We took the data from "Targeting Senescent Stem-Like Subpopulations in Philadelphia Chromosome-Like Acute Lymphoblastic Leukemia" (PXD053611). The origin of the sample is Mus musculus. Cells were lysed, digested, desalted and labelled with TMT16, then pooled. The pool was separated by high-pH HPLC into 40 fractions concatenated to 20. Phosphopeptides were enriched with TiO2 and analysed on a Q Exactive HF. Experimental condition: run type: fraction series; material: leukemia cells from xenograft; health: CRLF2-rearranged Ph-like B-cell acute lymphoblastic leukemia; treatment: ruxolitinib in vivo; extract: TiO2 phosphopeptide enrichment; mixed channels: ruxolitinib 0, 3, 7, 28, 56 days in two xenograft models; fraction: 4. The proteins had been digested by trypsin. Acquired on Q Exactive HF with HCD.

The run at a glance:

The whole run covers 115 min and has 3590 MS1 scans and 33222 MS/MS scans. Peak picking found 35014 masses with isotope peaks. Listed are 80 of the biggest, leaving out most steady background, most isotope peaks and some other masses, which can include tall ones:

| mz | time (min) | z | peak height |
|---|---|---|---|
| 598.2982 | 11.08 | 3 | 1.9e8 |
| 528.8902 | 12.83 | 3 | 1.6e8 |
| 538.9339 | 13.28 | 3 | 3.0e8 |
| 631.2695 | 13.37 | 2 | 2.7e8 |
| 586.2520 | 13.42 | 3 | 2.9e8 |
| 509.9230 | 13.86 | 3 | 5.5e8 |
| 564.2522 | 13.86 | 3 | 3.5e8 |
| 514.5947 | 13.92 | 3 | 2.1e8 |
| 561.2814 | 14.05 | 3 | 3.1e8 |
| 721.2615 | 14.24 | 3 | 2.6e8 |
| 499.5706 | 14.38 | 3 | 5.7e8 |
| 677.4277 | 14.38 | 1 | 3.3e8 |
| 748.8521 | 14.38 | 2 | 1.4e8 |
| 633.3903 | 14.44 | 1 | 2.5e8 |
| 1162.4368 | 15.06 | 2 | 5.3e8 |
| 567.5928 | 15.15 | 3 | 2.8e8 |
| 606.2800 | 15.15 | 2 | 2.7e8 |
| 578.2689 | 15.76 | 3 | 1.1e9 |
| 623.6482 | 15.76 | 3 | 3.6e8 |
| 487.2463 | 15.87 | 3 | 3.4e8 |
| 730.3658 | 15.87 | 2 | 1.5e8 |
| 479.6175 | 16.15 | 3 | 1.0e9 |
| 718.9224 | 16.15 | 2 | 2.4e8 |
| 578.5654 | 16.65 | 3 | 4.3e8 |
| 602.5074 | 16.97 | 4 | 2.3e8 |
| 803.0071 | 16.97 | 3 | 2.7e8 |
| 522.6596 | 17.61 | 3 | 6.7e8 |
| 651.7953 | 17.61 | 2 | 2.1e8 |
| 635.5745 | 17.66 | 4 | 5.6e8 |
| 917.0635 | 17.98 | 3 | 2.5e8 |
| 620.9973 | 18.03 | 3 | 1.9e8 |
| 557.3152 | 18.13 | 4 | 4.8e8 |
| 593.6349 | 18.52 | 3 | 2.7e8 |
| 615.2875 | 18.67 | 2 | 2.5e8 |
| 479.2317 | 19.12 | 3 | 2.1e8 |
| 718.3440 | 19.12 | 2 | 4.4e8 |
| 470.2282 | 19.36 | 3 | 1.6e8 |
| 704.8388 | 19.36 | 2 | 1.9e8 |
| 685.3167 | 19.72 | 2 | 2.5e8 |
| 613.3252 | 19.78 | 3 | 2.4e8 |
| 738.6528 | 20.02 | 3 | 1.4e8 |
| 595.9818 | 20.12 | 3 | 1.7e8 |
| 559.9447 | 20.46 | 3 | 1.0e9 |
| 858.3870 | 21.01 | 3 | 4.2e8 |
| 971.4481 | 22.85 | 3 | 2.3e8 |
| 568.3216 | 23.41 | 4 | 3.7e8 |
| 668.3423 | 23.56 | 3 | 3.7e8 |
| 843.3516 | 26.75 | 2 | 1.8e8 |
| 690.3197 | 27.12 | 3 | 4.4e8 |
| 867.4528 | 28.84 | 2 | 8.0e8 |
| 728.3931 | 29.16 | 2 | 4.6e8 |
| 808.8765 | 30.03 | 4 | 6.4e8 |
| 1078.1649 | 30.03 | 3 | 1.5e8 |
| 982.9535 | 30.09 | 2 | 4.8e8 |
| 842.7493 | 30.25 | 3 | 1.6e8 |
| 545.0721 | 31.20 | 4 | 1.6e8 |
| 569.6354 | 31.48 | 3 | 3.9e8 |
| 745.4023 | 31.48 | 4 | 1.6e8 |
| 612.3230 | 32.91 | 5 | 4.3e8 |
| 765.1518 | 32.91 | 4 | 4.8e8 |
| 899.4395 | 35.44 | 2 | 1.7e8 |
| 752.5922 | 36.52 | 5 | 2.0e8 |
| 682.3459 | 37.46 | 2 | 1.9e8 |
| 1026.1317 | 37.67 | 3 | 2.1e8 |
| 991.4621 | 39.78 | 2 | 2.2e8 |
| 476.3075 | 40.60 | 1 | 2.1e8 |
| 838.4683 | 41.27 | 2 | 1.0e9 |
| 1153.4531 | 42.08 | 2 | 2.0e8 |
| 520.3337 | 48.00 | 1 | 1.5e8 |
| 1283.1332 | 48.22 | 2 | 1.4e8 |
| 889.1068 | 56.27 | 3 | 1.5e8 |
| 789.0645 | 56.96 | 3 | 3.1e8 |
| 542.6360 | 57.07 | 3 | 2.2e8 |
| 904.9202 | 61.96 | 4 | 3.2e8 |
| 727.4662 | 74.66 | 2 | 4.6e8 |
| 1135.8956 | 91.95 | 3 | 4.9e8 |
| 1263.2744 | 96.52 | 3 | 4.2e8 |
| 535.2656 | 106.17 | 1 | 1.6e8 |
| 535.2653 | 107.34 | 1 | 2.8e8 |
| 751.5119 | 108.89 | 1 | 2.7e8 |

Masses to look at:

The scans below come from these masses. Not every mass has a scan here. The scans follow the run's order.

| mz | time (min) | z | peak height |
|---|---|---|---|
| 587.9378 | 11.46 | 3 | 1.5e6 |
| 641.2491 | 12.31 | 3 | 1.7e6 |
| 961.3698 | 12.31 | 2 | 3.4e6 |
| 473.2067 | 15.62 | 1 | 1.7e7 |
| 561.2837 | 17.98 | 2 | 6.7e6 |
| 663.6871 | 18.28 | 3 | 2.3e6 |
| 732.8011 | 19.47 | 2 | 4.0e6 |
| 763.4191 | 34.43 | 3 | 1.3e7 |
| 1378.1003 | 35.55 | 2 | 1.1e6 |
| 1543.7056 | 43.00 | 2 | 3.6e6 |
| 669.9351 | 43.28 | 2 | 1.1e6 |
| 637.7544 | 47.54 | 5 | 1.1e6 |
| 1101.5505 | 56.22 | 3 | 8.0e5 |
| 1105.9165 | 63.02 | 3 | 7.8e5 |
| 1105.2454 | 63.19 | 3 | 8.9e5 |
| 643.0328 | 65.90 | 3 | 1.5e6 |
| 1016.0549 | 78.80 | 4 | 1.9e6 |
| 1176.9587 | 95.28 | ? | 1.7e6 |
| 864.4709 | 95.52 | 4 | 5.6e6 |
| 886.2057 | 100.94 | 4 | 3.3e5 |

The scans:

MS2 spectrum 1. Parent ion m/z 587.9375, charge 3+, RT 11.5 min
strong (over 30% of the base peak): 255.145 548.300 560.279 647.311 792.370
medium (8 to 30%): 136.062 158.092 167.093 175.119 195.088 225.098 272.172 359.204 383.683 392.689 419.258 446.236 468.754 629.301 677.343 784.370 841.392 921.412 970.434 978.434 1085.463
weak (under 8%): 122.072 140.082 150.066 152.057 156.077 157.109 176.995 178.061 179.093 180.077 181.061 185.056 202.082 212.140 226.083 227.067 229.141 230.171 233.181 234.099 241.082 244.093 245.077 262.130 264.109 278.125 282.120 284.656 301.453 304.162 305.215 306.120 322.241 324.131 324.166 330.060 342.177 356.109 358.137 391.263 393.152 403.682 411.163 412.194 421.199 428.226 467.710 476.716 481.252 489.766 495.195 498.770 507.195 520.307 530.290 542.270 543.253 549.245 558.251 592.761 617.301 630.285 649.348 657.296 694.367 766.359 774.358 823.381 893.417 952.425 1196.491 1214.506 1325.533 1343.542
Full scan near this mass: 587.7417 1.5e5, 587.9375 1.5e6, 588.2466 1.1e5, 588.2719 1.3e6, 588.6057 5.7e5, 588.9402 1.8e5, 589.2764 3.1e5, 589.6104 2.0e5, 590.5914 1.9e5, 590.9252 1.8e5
Peak annotations: 175.12 [y1+], 272.17 [y2+], 359.20 [y3+], 446.24 [y4+], 560.28 [y5+], 647.31 [y6+], 784.37 [y7+], 392.69 [y7++], 841.39 [y8+], 421.20 [y8++], 970.43 [y9+], 1085.46 [y10+], 1214.51 [y11+], 1343.54 [y12+], 419.26 [b1+], 548.30 [b2+], 677.34 [b3+], 792.37 [b4+], 921.41 [b5+], 978.43 [b6+], 558.25 [b7++], 157.11 [y1-H2O+], 158.09 [y1-NH3+], 255.15 [y2-NH3+], 342.18 [y3-NH3+], 428.23 [y4-H2O+], 542.27 [y5-H2O+], 543.25 [y5-NH3+], 629.30 [y6-H2O+], 630.29 [y6-NH3+], 766.36 [y7-H2O+], 383.68 [y7-H2O++], 823.38 [y8-H2O+], 412.19 [y8-H2O++], 952.43 [y9-H2O+], 476.72 [y9-H2O++], 1196.49 [y11-H2O+], 1325.53 [y12-H2O+], 530.29 [b2-H2O+], 774.36 [b4-H2O+], 549.25 [b7-H2O++], 592.76 [b8-H2O++], 391.26 [a1+], 520.31 [a2+], 649.35 [a3+], 893.42 [a5+], 167.09 [internal GH-CO], 195.09 [internal GH], 202.08 [internal SN], 225.10 [internal HS], 227.07 [internal ED-H2O], 245.08 [internal ED], 264.11 [internal GHS-H2O], 282.12 [internal GHS], 306.12 [internal EGH-H2O], 324.13 [internal EGH], 411.16 [internal EGHS], 305.22 [tag ion]
Interpretation: (+304.21)-NEEDEGHSNSSPR - 99%

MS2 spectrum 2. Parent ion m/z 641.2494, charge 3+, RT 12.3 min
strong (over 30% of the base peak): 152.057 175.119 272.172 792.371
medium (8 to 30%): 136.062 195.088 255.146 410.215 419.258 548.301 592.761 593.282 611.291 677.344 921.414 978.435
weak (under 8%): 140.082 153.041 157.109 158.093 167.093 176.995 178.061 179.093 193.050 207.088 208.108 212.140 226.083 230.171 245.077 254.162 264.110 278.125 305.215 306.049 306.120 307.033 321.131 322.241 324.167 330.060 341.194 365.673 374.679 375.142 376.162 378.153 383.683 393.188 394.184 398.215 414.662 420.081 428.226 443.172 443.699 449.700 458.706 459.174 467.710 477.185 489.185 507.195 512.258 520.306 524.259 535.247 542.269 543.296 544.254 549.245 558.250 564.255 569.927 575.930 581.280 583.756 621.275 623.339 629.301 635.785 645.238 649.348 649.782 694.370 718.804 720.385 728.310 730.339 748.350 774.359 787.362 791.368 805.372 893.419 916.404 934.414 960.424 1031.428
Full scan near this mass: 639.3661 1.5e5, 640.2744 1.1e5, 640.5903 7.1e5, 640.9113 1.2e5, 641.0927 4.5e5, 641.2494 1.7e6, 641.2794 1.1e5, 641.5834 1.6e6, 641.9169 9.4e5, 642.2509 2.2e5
Relative to scan 1, this peptide measures about 159.94 Da heavier. The peaks in common include that scan's b2+, b3+, b4+, b5+, b6+, b7++, y1+ and y2+.
Peak annotations: 175.12 [y1+], 272.17 [y2+], 419.26 [b1+], 548.30 [b2+], 677.34 [b3+], 792.37 [b4+], 921.41 [b5+], 978.44 [b6+], 558.25 [b7++], 157.11 [y1-H2O+], 158.09 [y1-NH3+], 254.16 [y2-H2O+], 255.15 [y2-NH3+], 341.19 [y3-H3PO4+], 428.23 [y4-H3PO4+], 542.27 [y5-H3PO4+], 774.36 [b4-H2O+], 960.42 [b6-H2O+], 549.25 [b7-H2O++], 592.76 [b8-H3PO4++], 649.78 [b9-H3PO4++], 520.31 [a2+], 649.35 [a3+], 893.42 [a5+], 167.09 [internal GH-CO], 195.09 [internal GH], 245.08 [internal ED], 305.22 [tag ion]
Interpretation: (+304.21)-NEEDEGHS(+79.97)NSS(+79.97)PR - 98%

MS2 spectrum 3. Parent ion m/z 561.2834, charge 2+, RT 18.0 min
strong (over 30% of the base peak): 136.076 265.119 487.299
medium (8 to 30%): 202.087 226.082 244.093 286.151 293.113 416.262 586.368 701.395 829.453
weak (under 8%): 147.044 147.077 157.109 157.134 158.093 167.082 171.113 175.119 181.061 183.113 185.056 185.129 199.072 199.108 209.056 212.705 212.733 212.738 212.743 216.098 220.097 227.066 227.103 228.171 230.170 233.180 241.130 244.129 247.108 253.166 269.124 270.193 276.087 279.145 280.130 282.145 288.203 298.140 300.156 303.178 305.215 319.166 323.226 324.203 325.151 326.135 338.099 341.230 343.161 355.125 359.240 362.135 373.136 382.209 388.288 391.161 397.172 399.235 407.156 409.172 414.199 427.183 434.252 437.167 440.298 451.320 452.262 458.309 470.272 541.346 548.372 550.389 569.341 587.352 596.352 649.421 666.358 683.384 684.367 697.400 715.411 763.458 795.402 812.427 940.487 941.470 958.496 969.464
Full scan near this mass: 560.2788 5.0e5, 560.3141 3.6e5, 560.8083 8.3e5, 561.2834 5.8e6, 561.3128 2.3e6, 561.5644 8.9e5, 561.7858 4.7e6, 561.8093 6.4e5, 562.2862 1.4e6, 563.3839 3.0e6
Peak annotations: 175.12 [y1+], 303.18 [y2+], 416.26 [y3+], 286.15 [b2+], 157.11 [y1-H2O+], 158.09 [y1-NH3+], 399.24 [y3-NH3+], 269.12 [b2-NH3+]
Interpretation: (+42.01)-SRPS(+79.97)RLQR - 45%

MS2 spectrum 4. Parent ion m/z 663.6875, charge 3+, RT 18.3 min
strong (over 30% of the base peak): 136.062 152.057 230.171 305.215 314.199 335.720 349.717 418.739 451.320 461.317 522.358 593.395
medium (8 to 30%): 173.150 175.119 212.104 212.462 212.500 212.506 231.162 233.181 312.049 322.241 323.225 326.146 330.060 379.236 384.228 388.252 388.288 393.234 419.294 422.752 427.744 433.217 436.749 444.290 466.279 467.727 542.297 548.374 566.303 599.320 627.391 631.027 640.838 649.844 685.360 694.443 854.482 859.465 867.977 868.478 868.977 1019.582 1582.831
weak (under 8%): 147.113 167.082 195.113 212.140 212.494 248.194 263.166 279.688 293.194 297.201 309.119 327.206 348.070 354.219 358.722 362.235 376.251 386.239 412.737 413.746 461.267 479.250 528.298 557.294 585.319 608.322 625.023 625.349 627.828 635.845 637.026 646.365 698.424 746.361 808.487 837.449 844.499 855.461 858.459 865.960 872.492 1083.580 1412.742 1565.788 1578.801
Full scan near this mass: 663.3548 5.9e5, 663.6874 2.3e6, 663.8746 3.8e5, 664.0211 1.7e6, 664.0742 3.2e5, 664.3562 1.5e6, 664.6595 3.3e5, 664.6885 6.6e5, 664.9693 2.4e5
Peak annotations: 451.32 [y1+], 522.36 [y2+], 593.40 [y3+], 297.20 [y3++], 694.44 [y4+], 808.49 [y5+], 1019.58 [y7+], 461.32 [b1+], 231.16 [b1++], 279.69 [b2++], 627.39 [b3-H3PO4+], 314.20 [b3-H3PO4++], 698.42 [b4-H3PO4+], 349.72 [b4-H3PO4++], 393.23 [b5-H3PO4++], 433.22 [b5-H2O++], 872.49 [b6-H3PO4+], 436.75 [b6-H3PO4++], 1083.58 [b8-H3PO4+], 542.30 [b8-H3PO4++], 599.32 [b9-H3PO4++], 649.84 [b10-H3PO4++], 685.36 [b11-H3PO4++], 631.03 [precursor-H3PO4+++], 326.15 [internal PNN], 305.22 [tag ion]
Interpretation: (+304.21)-RPS(+79.97)ASSPNNTAAK(+304.21) - 98%

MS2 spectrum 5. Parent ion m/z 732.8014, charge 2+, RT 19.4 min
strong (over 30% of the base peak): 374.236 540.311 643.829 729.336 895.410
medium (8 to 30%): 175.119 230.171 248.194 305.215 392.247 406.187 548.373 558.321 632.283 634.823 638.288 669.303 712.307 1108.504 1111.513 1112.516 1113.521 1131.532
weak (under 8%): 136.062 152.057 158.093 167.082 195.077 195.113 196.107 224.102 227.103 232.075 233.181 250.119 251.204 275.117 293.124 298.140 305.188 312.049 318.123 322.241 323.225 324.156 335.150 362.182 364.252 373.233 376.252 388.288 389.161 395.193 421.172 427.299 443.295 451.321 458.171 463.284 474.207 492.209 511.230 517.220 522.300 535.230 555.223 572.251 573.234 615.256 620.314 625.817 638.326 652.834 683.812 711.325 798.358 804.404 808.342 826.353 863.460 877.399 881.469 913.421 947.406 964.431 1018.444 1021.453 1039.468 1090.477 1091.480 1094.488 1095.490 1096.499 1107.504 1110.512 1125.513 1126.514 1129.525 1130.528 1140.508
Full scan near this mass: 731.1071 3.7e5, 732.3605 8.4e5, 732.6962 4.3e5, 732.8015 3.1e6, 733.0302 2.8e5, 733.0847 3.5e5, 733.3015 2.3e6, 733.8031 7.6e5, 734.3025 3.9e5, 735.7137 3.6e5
Peak annotations: 175.12 [y1+], 335.15 [y2+], 406.19 [y3+], 535.23 [y4+], 632.28 [y5+], 729.34 [y6+], 158.09 [y1-NH3+], 318.12 [y2-NH3+], 389.16 [y3-NH3+], 517.22 [y4-H2O+], 615.26 [y5-NH3+], 711.33 [y6-H2O+], 712.31 [y6-NH3+], 798.36 [y7-H3PO4+], 895.41 [y8-H3PO4+], 638.29 [b3-H3PO4+], 683.81 [precursor-H3PO4++], 298.14 [internal PEA], 324.16 [internal PPE], 395.19 [internal PPEA], 458.17 [internal PEAC(+57.02)], 555.22 [internal PPEAC(+57.02)], 305.22 [tag ion]
Interpretation: (+304.21)-S(+79.97)PS(+79.97)PPEAC(+57.02)R - 99%

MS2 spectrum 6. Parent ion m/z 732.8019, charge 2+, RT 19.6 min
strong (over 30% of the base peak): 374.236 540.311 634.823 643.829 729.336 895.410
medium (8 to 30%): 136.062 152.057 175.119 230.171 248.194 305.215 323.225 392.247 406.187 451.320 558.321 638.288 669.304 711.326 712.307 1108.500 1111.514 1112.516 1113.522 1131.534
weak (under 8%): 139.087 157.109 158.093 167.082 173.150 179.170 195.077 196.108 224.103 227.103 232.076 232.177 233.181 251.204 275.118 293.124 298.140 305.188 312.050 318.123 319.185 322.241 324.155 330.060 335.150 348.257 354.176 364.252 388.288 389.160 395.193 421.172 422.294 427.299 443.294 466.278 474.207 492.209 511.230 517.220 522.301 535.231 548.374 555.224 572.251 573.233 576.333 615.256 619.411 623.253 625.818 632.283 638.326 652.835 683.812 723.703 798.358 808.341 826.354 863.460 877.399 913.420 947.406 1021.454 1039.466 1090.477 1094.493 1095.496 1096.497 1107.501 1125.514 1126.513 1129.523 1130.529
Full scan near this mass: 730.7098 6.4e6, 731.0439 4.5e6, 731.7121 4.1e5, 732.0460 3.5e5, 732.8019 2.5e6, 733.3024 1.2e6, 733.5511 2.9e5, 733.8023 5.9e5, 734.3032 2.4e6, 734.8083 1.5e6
The same precursor as scan 5 and at about the same time. The peaks in common include scan 5's y1+, y2+, y3+, y4+, y5+ and y6+.
Peak annotations: 175.12 [y1+], 335.15 [y2+], 406.19 [y3+], 535.23 [y4+], 632.28 [y5+], 729.34 [y6+], 157.11 [y1-H2O+], 158.09 [y1-NH3+], 318.12 [y2-NH3+], 389.16 [y3-NH3+], 517.22 [y4-H2O+], 615.26 [y5-NH3+], 711.33 [y6-H2O+], 712.31 [y6-NH3+], 798.36 [y7-H3PO4+], 895.41 [y8-H3PO4+], 638.29 [b3-H3PO4+], 683.81 [precursor-H3PO4++], 298.14 [internal PEA], 324.16 [internal PPE], 395.19 [internal PPEA], 555.22 [internal PPEAC(+57.02)], 305.22 [tag ion]
Interpretation: (+304.21)-S(+79.97)PS(+79.97)PPEAC(+57.02)R - 99%

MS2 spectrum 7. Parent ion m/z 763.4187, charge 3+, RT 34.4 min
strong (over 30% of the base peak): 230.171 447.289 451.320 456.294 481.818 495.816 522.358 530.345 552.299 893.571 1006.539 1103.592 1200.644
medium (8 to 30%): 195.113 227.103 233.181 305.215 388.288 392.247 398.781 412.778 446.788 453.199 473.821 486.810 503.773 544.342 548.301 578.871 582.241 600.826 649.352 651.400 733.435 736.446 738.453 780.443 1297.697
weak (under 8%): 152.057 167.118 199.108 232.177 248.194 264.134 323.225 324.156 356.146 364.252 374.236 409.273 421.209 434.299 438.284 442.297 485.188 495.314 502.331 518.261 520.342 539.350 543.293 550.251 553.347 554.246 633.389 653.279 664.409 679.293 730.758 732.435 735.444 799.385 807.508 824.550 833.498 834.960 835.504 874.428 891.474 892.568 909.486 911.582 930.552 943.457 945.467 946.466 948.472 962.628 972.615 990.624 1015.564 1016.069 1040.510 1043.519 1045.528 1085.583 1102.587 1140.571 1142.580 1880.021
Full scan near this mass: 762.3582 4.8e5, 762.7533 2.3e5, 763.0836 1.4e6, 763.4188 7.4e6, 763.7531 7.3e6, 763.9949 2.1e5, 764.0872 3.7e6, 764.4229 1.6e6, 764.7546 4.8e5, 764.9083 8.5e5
Peak annotations: 451.32 [y1+], 522.36 [y2+], 651.40 [y3+], 780.44 [y4+], 909.49 [y5+], 1006.54 [y6+], 503.77 [y6++], 1103.59 [y7+], 552.30 [y7++], 1200.64 [y8+], 600.83 [y8++], 1297.70 [y9+], 649.35 [y9++], 392.25 [b1+], 824.55 [b2+], 412.78 [b2++], 434.30 [y1-NH3+], 633.39 [y3-H2O+], 891.47 [y5-H2O+], 1085.58 [y7-H2O+], 543.29 [y7-H2O++], 893.57 [b3-H3PO4+], 447.29 [b3-H3PO4++], 990.62 [b4-H3PO4+], 495.82 [b4-H3PO4++], 544.34 [b5-H3PO4++], 834.96 [b10-H3PO4++], 364.25 [a1+], 730.76 [precursor-H3PO4+++], 167.12 [internal PP-CO], 195.11 [internal PP], 199.11 [internal PE-CO], 227.10 [internal PE], 324.16 [internal PPE], 356.15 [internal PEE], 421.21 [internal PPPE], 453.20 [internal PPEE], 485.19 [internal PEEE], 518.26 [internal PPPPE], 550.25 [internal PPPEE], 582.24 [internal PPEEE], 653.28 [internal PPEEEA], 679.29 [internal PPPEEE], 305.22 [tag ion]
Interpretation: (+304.21)-SK(+304.21)S(+79.97)PPPPEEEAK(+304.21) - 99%

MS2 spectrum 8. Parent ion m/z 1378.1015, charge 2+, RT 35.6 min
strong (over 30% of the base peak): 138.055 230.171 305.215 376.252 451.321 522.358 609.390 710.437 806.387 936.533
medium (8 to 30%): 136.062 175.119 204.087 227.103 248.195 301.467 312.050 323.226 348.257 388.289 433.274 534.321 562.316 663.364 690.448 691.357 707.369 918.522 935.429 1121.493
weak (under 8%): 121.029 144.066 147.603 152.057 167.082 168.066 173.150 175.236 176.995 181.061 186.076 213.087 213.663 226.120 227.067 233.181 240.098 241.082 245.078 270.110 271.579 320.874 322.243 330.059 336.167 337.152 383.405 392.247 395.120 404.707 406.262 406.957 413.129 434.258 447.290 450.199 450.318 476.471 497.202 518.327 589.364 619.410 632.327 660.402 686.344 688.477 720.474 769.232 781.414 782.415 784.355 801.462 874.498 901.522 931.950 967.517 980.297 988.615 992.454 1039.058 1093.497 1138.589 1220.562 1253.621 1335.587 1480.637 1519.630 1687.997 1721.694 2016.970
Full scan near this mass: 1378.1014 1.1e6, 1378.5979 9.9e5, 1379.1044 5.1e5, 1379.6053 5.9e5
Peak annotations: 451.32 [y1+], 522.36 [y2+], 609.39 [y3+], 710.44 [y4+], 936.53 [y6+], 1138.59 [y8+], 1253.62 [y9+], 376.25 [b1+], 433.27 [b2+], 562.32 [b3+], 691.36 [b4+], 806.39 [b5+], 935.43 [b6+], 992.45 [b7+], 1121.49 [b8+], 1220.56 [b9+], 1335.59 [b10+], 918.52 [y6-H2O+], 1519.63 [b12-H3PO4+], 1721.69 [b14-H3PO4+], 348.26 [a1+], 534.32 [a3+], 663.36 [a4+], 1093.50 [a8+], 213.09 [internal DP], 227.07 [internal ED-H2O], 227.10 [internal PE], 245.08 [internal ED], 305.22 [tag ion]
Interpretation: (+304.21)-AGEEDEGEVDS(+79.97)DSDPETSAK(+304.21) - 99%

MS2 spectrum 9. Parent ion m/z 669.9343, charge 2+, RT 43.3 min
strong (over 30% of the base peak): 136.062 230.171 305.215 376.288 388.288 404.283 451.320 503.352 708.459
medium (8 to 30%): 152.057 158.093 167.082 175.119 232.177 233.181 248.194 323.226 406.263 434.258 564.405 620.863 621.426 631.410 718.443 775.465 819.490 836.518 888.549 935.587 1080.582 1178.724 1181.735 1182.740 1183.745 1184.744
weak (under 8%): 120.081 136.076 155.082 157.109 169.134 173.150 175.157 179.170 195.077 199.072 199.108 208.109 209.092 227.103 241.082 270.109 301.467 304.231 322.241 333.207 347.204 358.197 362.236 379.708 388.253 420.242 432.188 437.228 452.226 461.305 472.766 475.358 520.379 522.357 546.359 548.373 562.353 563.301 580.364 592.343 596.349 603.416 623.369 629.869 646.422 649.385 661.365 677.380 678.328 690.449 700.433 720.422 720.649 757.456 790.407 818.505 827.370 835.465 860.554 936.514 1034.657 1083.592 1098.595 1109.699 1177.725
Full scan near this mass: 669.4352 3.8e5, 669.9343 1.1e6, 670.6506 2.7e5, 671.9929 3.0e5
Peak annotations: 451.32 [y1+], 564.41 [y2+], 621.43 [y3+], 708.46 [y4+], 836.52 [y5+], 935.59 [y6+], 404.28 [b1+], 503.35 [b2+], 631.41 [b3+], 718.44 [b4+], 775.47 [b5+], 888.55 [b6+], 690.45 [y4-H2O+], 818.51 [y5-H2O+], 819.49 [y5-NH3+], 700.43 [b4-H2O+], 757.46 [b5-H2O+], 376.29 [a1+], 475.36 [a2+], 603.42 [a3+], 860.55 [a6+], 305.22 [tag ion]
Interpretation: (+304.21)-VVQSGIK(+304.21) - 99%

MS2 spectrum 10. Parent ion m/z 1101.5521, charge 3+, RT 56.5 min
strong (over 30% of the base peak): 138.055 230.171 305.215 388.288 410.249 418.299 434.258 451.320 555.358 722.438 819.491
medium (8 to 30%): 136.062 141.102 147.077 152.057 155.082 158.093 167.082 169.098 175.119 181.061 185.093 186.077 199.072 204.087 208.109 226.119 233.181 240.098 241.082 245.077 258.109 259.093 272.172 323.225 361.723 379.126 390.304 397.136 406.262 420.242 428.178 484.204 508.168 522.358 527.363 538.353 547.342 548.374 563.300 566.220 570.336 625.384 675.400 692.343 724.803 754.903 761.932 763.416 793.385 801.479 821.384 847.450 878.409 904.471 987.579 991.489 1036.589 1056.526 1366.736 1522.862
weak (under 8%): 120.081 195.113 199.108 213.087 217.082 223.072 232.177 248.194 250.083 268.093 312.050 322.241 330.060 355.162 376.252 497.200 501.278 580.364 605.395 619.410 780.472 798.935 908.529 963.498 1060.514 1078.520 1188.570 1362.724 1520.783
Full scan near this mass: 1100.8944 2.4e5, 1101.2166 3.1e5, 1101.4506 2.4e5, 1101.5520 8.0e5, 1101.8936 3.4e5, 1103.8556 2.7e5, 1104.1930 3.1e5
Peak annotations: 175.12 [y1+], 272.17 [y2+], 501.28 [y4+], 793.39 [y6+], 1522.86 [y10+], 761.93 [y10++], 434.26 [b1+], 547.34 [b2+], 675.40 [b3+], 847.45 [b5+], 904.47 [b6+], 158.09 [y1-NH3+], 406.26 [a1+], 305.22 [tag ion]
Interpretation: (+304.21)-ELQGDGPPSS(+79.97)PTNDPTVK(+304.21)YETQPR with an M+1 precursor - 55%; else (+304.21)-ELQGDGPPS(+79.97)SPTNDPTVK(+304.21)YETQPR with an M+1 precursor - 20%; else (+304.21)-ELQGDGPPSSPT(+79.97)NDPTVK(+304.21)YETQPR with an M+1 precursor - 10%
Same sequence; the site is what is uncertain.

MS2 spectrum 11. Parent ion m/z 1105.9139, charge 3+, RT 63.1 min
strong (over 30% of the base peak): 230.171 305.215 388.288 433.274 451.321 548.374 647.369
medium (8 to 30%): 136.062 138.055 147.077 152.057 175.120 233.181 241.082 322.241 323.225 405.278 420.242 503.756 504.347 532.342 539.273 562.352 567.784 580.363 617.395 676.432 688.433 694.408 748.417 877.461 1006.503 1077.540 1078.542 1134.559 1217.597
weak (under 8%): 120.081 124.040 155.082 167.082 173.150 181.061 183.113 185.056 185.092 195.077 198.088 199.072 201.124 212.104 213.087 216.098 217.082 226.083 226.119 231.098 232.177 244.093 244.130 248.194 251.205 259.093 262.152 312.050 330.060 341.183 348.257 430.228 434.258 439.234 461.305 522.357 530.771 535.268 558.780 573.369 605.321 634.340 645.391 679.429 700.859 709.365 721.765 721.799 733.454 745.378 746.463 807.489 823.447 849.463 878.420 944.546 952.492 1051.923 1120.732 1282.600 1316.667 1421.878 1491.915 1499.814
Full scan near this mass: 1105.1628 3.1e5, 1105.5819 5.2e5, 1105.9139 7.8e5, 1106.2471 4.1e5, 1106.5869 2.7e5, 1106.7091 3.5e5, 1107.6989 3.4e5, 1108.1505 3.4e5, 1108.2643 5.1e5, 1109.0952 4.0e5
Peak annotations: 451.32 [y1+], 548.37 [y2+], 433.27 [b1+], 532.34 [b2+], 647.37 [b3+], 748.42 [b4+], 877.46 [b5+], 1006.50 [b6+], 1077.54 [b7+], 1134.56 [b8+], 617.40 [y3-H3PO4+], 688.43 [y4-H3PO4+], 1120.73 [y5-H3PO4+], 1491.92 [y9-H3PO4+], 746.46 [y9-H3PO4++], 1217.60 [b9-CH4SO+], 1316.67 [b10-CH4SO+], 405.28 [a1+], 504.35 [a2+], 849.46 [a5+], 226.12 [internal TAA-H2O], 244.13 [internal TAA], 733.45 [internal SNVK(+304.21)], 305.22 [tag ion], 1078.54 [b7+ 13C]
Interpretation: (+304.21)-QVDTEEAGM(+15.99)VTAATASNVK(+304.21)AS(+79.97)PK(+304.21) with an M+2 precursor - 99%

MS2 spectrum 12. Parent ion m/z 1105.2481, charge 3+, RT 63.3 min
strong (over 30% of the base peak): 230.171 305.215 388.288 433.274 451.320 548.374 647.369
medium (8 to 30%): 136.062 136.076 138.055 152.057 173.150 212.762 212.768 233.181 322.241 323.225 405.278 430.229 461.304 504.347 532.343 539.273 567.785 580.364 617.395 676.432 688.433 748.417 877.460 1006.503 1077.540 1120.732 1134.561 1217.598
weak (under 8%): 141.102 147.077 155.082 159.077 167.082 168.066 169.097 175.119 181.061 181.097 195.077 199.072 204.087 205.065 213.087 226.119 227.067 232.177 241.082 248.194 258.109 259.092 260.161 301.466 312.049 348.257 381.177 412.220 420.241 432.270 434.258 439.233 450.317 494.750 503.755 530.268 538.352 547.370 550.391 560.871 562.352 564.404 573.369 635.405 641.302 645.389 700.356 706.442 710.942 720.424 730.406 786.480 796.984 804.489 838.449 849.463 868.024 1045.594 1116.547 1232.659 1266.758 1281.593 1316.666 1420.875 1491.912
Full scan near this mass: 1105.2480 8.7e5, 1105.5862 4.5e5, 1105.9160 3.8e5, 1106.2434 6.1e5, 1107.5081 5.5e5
Peak annotations: 451.32 [y1+], 548.37 [y2+], 433.27 [b1+], 532.34 [b2+], 647.37 [b3+], 748.42 [b4+], 877.46 [b5+], 1006.50 [b6+], 1077.54 [b7+], 1134.56 [b8+], 1281.59 [b9+], 617.40 [y3-H3PO4+], 688.43 [y4-H3PO4+], 1120.73 [y5-H3PO4+], 560.87 [y5-H3PO4++], 1420.88 [y8-H3PO4+], 710.94 [y8-H3PO4++], 1491.91 [y9-H3PO4+], 796.98 [y10-H3PO4++], 868.02 [y12-H3PO4++], 730.41 [b4-H2O+], 1116.55 [b8-H2O+], 1217.60 [b9-CH4SO+], 1316.67 [b10-CH4SO+], 405.28 [a1+], 504.35 [a2+], 720.42 [a4+], 849.46 [a5+], 159.08 [internal AS], 205.07 [internal GM(+15.99)], 241.08 [internal EE-H2O], 258.11 [internal EAG], 259.09 [internal EE], 305.22 [tag ion]
Interpretation: (+304.21)-QVDTEEAGM(+15.99)VTAATASNVK(+304.21)AS(+79.97)PK(+304.21) - 90%; else (+304.21)-QVDTEEAGM(+15.99)VTAATAS(+79.97)NVK(+304.21)ASPK(+304.21) - 5%
Same sequence; the site is what is uncertain.

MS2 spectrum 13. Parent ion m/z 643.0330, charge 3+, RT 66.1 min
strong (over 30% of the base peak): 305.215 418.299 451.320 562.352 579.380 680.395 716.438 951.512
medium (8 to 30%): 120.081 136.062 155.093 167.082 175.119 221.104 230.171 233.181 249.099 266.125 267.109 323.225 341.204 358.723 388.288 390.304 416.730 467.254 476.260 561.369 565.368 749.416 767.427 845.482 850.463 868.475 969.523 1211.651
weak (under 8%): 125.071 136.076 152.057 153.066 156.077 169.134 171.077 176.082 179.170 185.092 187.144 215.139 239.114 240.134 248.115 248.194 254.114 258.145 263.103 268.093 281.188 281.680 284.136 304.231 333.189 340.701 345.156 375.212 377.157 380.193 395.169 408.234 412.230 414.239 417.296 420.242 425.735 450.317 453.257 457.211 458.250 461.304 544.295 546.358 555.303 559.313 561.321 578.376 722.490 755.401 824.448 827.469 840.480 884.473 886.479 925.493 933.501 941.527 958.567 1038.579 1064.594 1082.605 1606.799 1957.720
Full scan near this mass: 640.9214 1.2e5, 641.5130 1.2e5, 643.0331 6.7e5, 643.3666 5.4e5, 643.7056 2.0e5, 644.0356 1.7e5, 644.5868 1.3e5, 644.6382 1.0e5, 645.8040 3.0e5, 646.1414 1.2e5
Peak annotations: 451.32 [y1+], 579.38 [y2+], 716.44 [y3+], 358.72 [y3++], 845.48 [y4+], 958.57 [y5+], 755.40 [y10++], 418.30 [b1+], 565.37 [b2+], 680.40 [b3+], 767.43 [b4+], 868.48 [b5+], 969.52 [b6+], 1082.61 [b7+], 1211.65 [b8+], 561.37 [y2-H2O+], 562.35 [y2-NH3+], 281.68 [y2-NH3++], 827.47 [y4-H2O+], 414.24 [y4-H2O++], 749.42 [b4-H2O+], 850.46 [b5-H2O+], 951.51 [b6-H2O+], 1064.59 [b7-H2O+], 390.30 [a1+], 840.48 [a5+], 941.53 [a6+], 187.14 [internal TL-CO], 215.14 [internal TL], 239.11 [internal EH-CO], 249.10 [internal EH-H2O], 263.10 [internal FD], 266.13 [internal HQ], 267.11 [internal EH], 377.16 [internal EHQ-H2O], 380.19 [internal LEH], 395.17 [internal EHQ], 120.08 [F immonium], 305.22 [tag ion]
Interpretation: (+304.21)-LFDSTTLEHQK(+304.21) - 99%

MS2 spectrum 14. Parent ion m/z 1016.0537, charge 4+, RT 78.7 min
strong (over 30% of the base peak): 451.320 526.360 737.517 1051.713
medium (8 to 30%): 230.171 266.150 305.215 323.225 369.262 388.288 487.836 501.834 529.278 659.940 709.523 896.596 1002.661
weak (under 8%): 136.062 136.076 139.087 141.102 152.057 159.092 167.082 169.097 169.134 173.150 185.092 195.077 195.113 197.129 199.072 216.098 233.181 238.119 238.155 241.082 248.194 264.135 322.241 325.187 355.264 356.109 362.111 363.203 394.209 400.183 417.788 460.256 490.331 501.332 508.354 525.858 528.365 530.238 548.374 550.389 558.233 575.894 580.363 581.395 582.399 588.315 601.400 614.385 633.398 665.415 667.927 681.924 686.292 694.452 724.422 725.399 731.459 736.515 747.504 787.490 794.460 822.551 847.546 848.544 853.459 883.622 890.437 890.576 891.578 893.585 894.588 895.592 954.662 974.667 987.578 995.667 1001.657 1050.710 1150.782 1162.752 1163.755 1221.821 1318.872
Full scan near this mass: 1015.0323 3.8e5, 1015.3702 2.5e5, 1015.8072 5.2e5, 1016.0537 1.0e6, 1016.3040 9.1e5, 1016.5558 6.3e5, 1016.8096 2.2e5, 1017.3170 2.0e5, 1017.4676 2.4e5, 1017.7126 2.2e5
Peak annotations: 451.32 [y1+], 883.62 [y2+], 954.66 [y3+], 1051.71 [y4+], 526.36 [y4++], 1150.78 [y5+], 575.89 [y5++], 1221.82 [y6+], 1318.87 [y7+], 659.94 [y7++], 737.52 [b1+], 369.26 [b1++], 417.79 [b2++], 1002.66 [b4+], 501.83 [b4++], 694.45 [y8-H3PO4++], 787.49 [y9-H3PO4++], 633.40 [b7-H3PO4++], 681.92 [b8-H3PO4++], 731.46 [b9-H3PO4++], 709.52 [a1+], 974.67 [a4+], 141.10 [internal PA-CO], 167.08 [internal SP-H2O], 169.10 [internal PA], 169.13 [internal PV-CO], 185.09 [internal SP], 195.11 [internal PP], 197.13 [internal PV], 216.10 [internal QS], 266.15 [internal PPA], 325.19 [internal PVQ], 362.11 [internal PPS(+79.97)], 363.20 [internal PPAP], 400.18 [internal SQSP], 460.26 [internal PPAPP], 558.23 [internal PPS(+79.97)PV], 601.40 [internal PAK(+304.21)], 686.29 [internal PPS(+79.97)PVQ], 159.09 [W immonium], 305.22 [tag ion]
Interpretation: (+304.21)-K(+304.21)PPAPPS(+79.97)PVQSQSPSTNWS(+79.97)PAVPAK(+304.21)K(+304.21) with an M+1 precursor - 95%

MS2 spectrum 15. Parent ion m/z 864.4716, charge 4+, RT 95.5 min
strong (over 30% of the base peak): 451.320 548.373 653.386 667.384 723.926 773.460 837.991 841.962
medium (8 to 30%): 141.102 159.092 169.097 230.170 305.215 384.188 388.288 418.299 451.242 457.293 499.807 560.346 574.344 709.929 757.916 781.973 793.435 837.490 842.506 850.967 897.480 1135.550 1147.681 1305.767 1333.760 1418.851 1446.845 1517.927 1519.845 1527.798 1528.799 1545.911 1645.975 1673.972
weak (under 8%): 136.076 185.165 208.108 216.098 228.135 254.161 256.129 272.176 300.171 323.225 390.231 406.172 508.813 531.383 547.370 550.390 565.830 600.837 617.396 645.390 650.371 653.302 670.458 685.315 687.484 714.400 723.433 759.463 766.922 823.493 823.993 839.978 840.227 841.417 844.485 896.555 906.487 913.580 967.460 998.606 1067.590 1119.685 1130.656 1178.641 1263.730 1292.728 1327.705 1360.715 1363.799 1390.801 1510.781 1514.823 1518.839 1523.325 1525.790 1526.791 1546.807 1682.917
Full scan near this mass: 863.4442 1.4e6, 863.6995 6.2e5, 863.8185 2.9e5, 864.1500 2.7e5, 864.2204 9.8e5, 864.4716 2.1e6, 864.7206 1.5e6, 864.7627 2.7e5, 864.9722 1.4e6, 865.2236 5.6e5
Peak annotations: 451.32 [y1+], 548.37 [y2+], 418.30 [b1+], 531.38 [b2+], 687.48 [b3+], 913.58 [b5+], 457.29 [b5++], 1147.68 [b7+], 574.34 [b7++], 1333.76 [b8+], 667.38 [b8++], 1446.85 [b9+], 723.93 [b9++], 1545.91 [b10+], 773.46 [b10++], 1673.97 [b11+], 837.49 [b11++], 617.40 [y3-H3PO4+], 842.51 [y6-H3PO4+], 998.61 [y7-H3PO4+], 499.81 [y7-H3PO4++], 600.84 [y9-H3PO4++], 650.37 [y10-H3PO4++], 714.40 [y12-H3PO4++], 1514.82 [y13-H3PO4+], 757.92 [y13-H3PO4++], 793.44 [y14-H3PO4++], 1682.92 [y15-H3PO4+], 841.96 [y15-H3PO4++], 670.46 [b3-NH3+], 896.56 [b5-NH3+], 1130.66 [b7-NH3+], 565.83 [b7-NH3++], 1119.69 [a7+], 1305.77 [a8+], 1418.85 [a9+], 1517.93 [a10+], 1645.98 [a11+], 141.10 [internal PA-CO], 169.10 [internal PA], 216.10 [internal ASG], 228.14 [internal VQ], 254.16 [internal RP], 256.13 [internal PAS], 272.18 [internal WI-CO], 300.17 [internal WI], 384.19 [internal QPAS], 136.08 [Y immonium], 159.09 [W immonium], 305.22 [tag ion], 837.99 [b11++ 13C]
Interpretation: (+304.21)-LIRPEYAWIVQPASGAVSDRPGAS(+79.97)PK(+304.21) with an M+1 precursor - 98%

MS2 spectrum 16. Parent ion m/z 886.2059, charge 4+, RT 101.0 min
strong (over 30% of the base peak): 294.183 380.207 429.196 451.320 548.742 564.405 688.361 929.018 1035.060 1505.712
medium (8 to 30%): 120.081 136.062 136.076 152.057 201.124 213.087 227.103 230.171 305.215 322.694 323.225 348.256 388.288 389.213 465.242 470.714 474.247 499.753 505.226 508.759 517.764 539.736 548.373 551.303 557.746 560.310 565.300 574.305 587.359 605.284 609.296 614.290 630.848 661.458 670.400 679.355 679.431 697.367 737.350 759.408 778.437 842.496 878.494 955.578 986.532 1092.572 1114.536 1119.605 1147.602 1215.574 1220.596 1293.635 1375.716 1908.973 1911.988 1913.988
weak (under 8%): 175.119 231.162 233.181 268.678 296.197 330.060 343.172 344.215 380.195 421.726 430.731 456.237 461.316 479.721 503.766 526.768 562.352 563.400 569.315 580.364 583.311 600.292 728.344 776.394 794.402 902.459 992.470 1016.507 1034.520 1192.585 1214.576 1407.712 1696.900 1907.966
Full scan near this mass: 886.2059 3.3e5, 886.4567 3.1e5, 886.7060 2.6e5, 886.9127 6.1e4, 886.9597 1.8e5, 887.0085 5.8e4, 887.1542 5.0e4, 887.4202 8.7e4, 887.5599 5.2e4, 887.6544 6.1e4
Peak annotations: 451.32 [y1+], 564.41 [y2+], 679.43 [y3+], 842.50 [y4+], 955.58 [y5+], 670.40 [y8++], 778.44 [y10++], 878.49 [y12++], 929.02 [y13++], 986.53 [y14++], 1035.06 [y15++], 1092.57 [y16++], 461.32 [b1+], 231.16 [b1++], 343.17 [b3++], 429.20 [b5++], 479.72 [b6++], 737.35 [b11++], 587.36 [b3-H3PO4+], 294.18 [b3-H3PO4++], 322.69 [b4-H3PO4++], 759.41 [b5-H3PO4+], 380.21 [b5-H3PO4++], 430.73 [b6-H3PO4++], 470.71 [b6-H2O++], 474.25 [b7-H3PO4++], 1034.52 [b8-H3PO4+], 517.76 [b8-H3PO4++], 557.75 [b8-H2O++], 1147.60 [b9-H3PO4+], 574.31 [b9-H3PO4++], 614.29 [b9-H2O++], 630.85 [b10-H3PO4++], 1375.72 [b11-H3PO4+], 688.36 [b11-H3PO4++], 728.34 [b11-H2O++], 794.40 [b13-H3PO4++], 201.12 [internal SL], 213.09 [internal DP], 136.08 [Y immonium], 305.22 [tag ion]
Interpretation: (+304.21)-RGS(+79.97)GDTSSLIDPDTSLSELRDIYDLK(+304.21) - 99%

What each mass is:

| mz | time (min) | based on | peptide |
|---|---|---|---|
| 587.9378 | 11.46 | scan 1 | (+304.21)-NEEDEGHSNSSPR |
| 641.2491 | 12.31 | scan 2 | (+304.21)-NEEDEGHS(+79.97)NSS(+79.97)PR |
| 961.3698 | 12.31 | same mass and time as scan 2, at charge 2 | (+304.21)-NEEDEGHS(+79.97)NSS(+79.97)PR |
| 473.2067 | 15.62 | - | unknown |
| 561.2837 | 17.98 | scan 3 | (+42.01)-SRPS(+79.97)RLQR (only a guess) |
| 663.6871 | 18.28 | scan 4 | (+304.21)-RPS(+79.97)ASSPNNTAAK(+304.21) |
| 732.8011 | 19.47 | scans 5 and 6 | (+304.21)-S(+79.97)PS(+79.97)PPEAC(+57.02)R |
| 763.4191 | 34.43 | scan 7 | (+304.21)-SK(+304.21)S(+79.97)PPPPEEEAK(+304.21) |
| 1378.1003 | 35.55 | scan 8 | (+304.21)-AGEEDEGEVDS(+79.97)DSDPETSAK(+304.21) |
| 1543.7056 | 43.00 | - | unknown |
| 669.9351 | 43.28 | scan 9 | (+304.21)-VVQSGIK(+304.21) |
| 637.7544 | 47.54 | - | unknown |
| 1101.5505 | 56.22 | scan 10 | (+304.21)-ELQGDGPPSS(+79.97)PTNDPTVK(+304.21)YETQPR with an M+1 precursor (site uncertain) |
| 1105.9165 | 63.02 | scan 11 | (+304.21)-QVDTEEAGM(+15.99)VTAATASNVK(+304.21)AS(+79.97)PK(+304.21) with an M+2 precursor |
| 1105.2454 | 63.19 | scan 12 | (+304.21)-QVDTEEAGM(+15.99)VTAATASNVK(+304.21)AS(+79.97)PK(+304.21) (site uncertain) |
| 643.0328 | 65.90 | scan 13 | (+304.21)-LFDSTTLEHQK(+304.21) |
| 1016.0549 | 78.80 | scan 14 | (+304.21)-K(+304.21)PPAPPS(+79.97)PVQSQSPSTNWS(+79.97)PAVPAK(+304.21)K(+304.21) with an M+1 precursor |
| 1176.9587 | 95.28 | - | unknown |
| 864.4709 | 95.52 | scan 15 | (+304.21)-LIRPEYAWIVQPASGAVSDRPGAS(+79.97)PK(+304.21) with an M+1 precursor |
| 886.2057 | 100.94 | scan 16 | (+304.21)-RGS(+79.97)GDTSSLIDPDTSLSELRDIYDLK(+304.21) |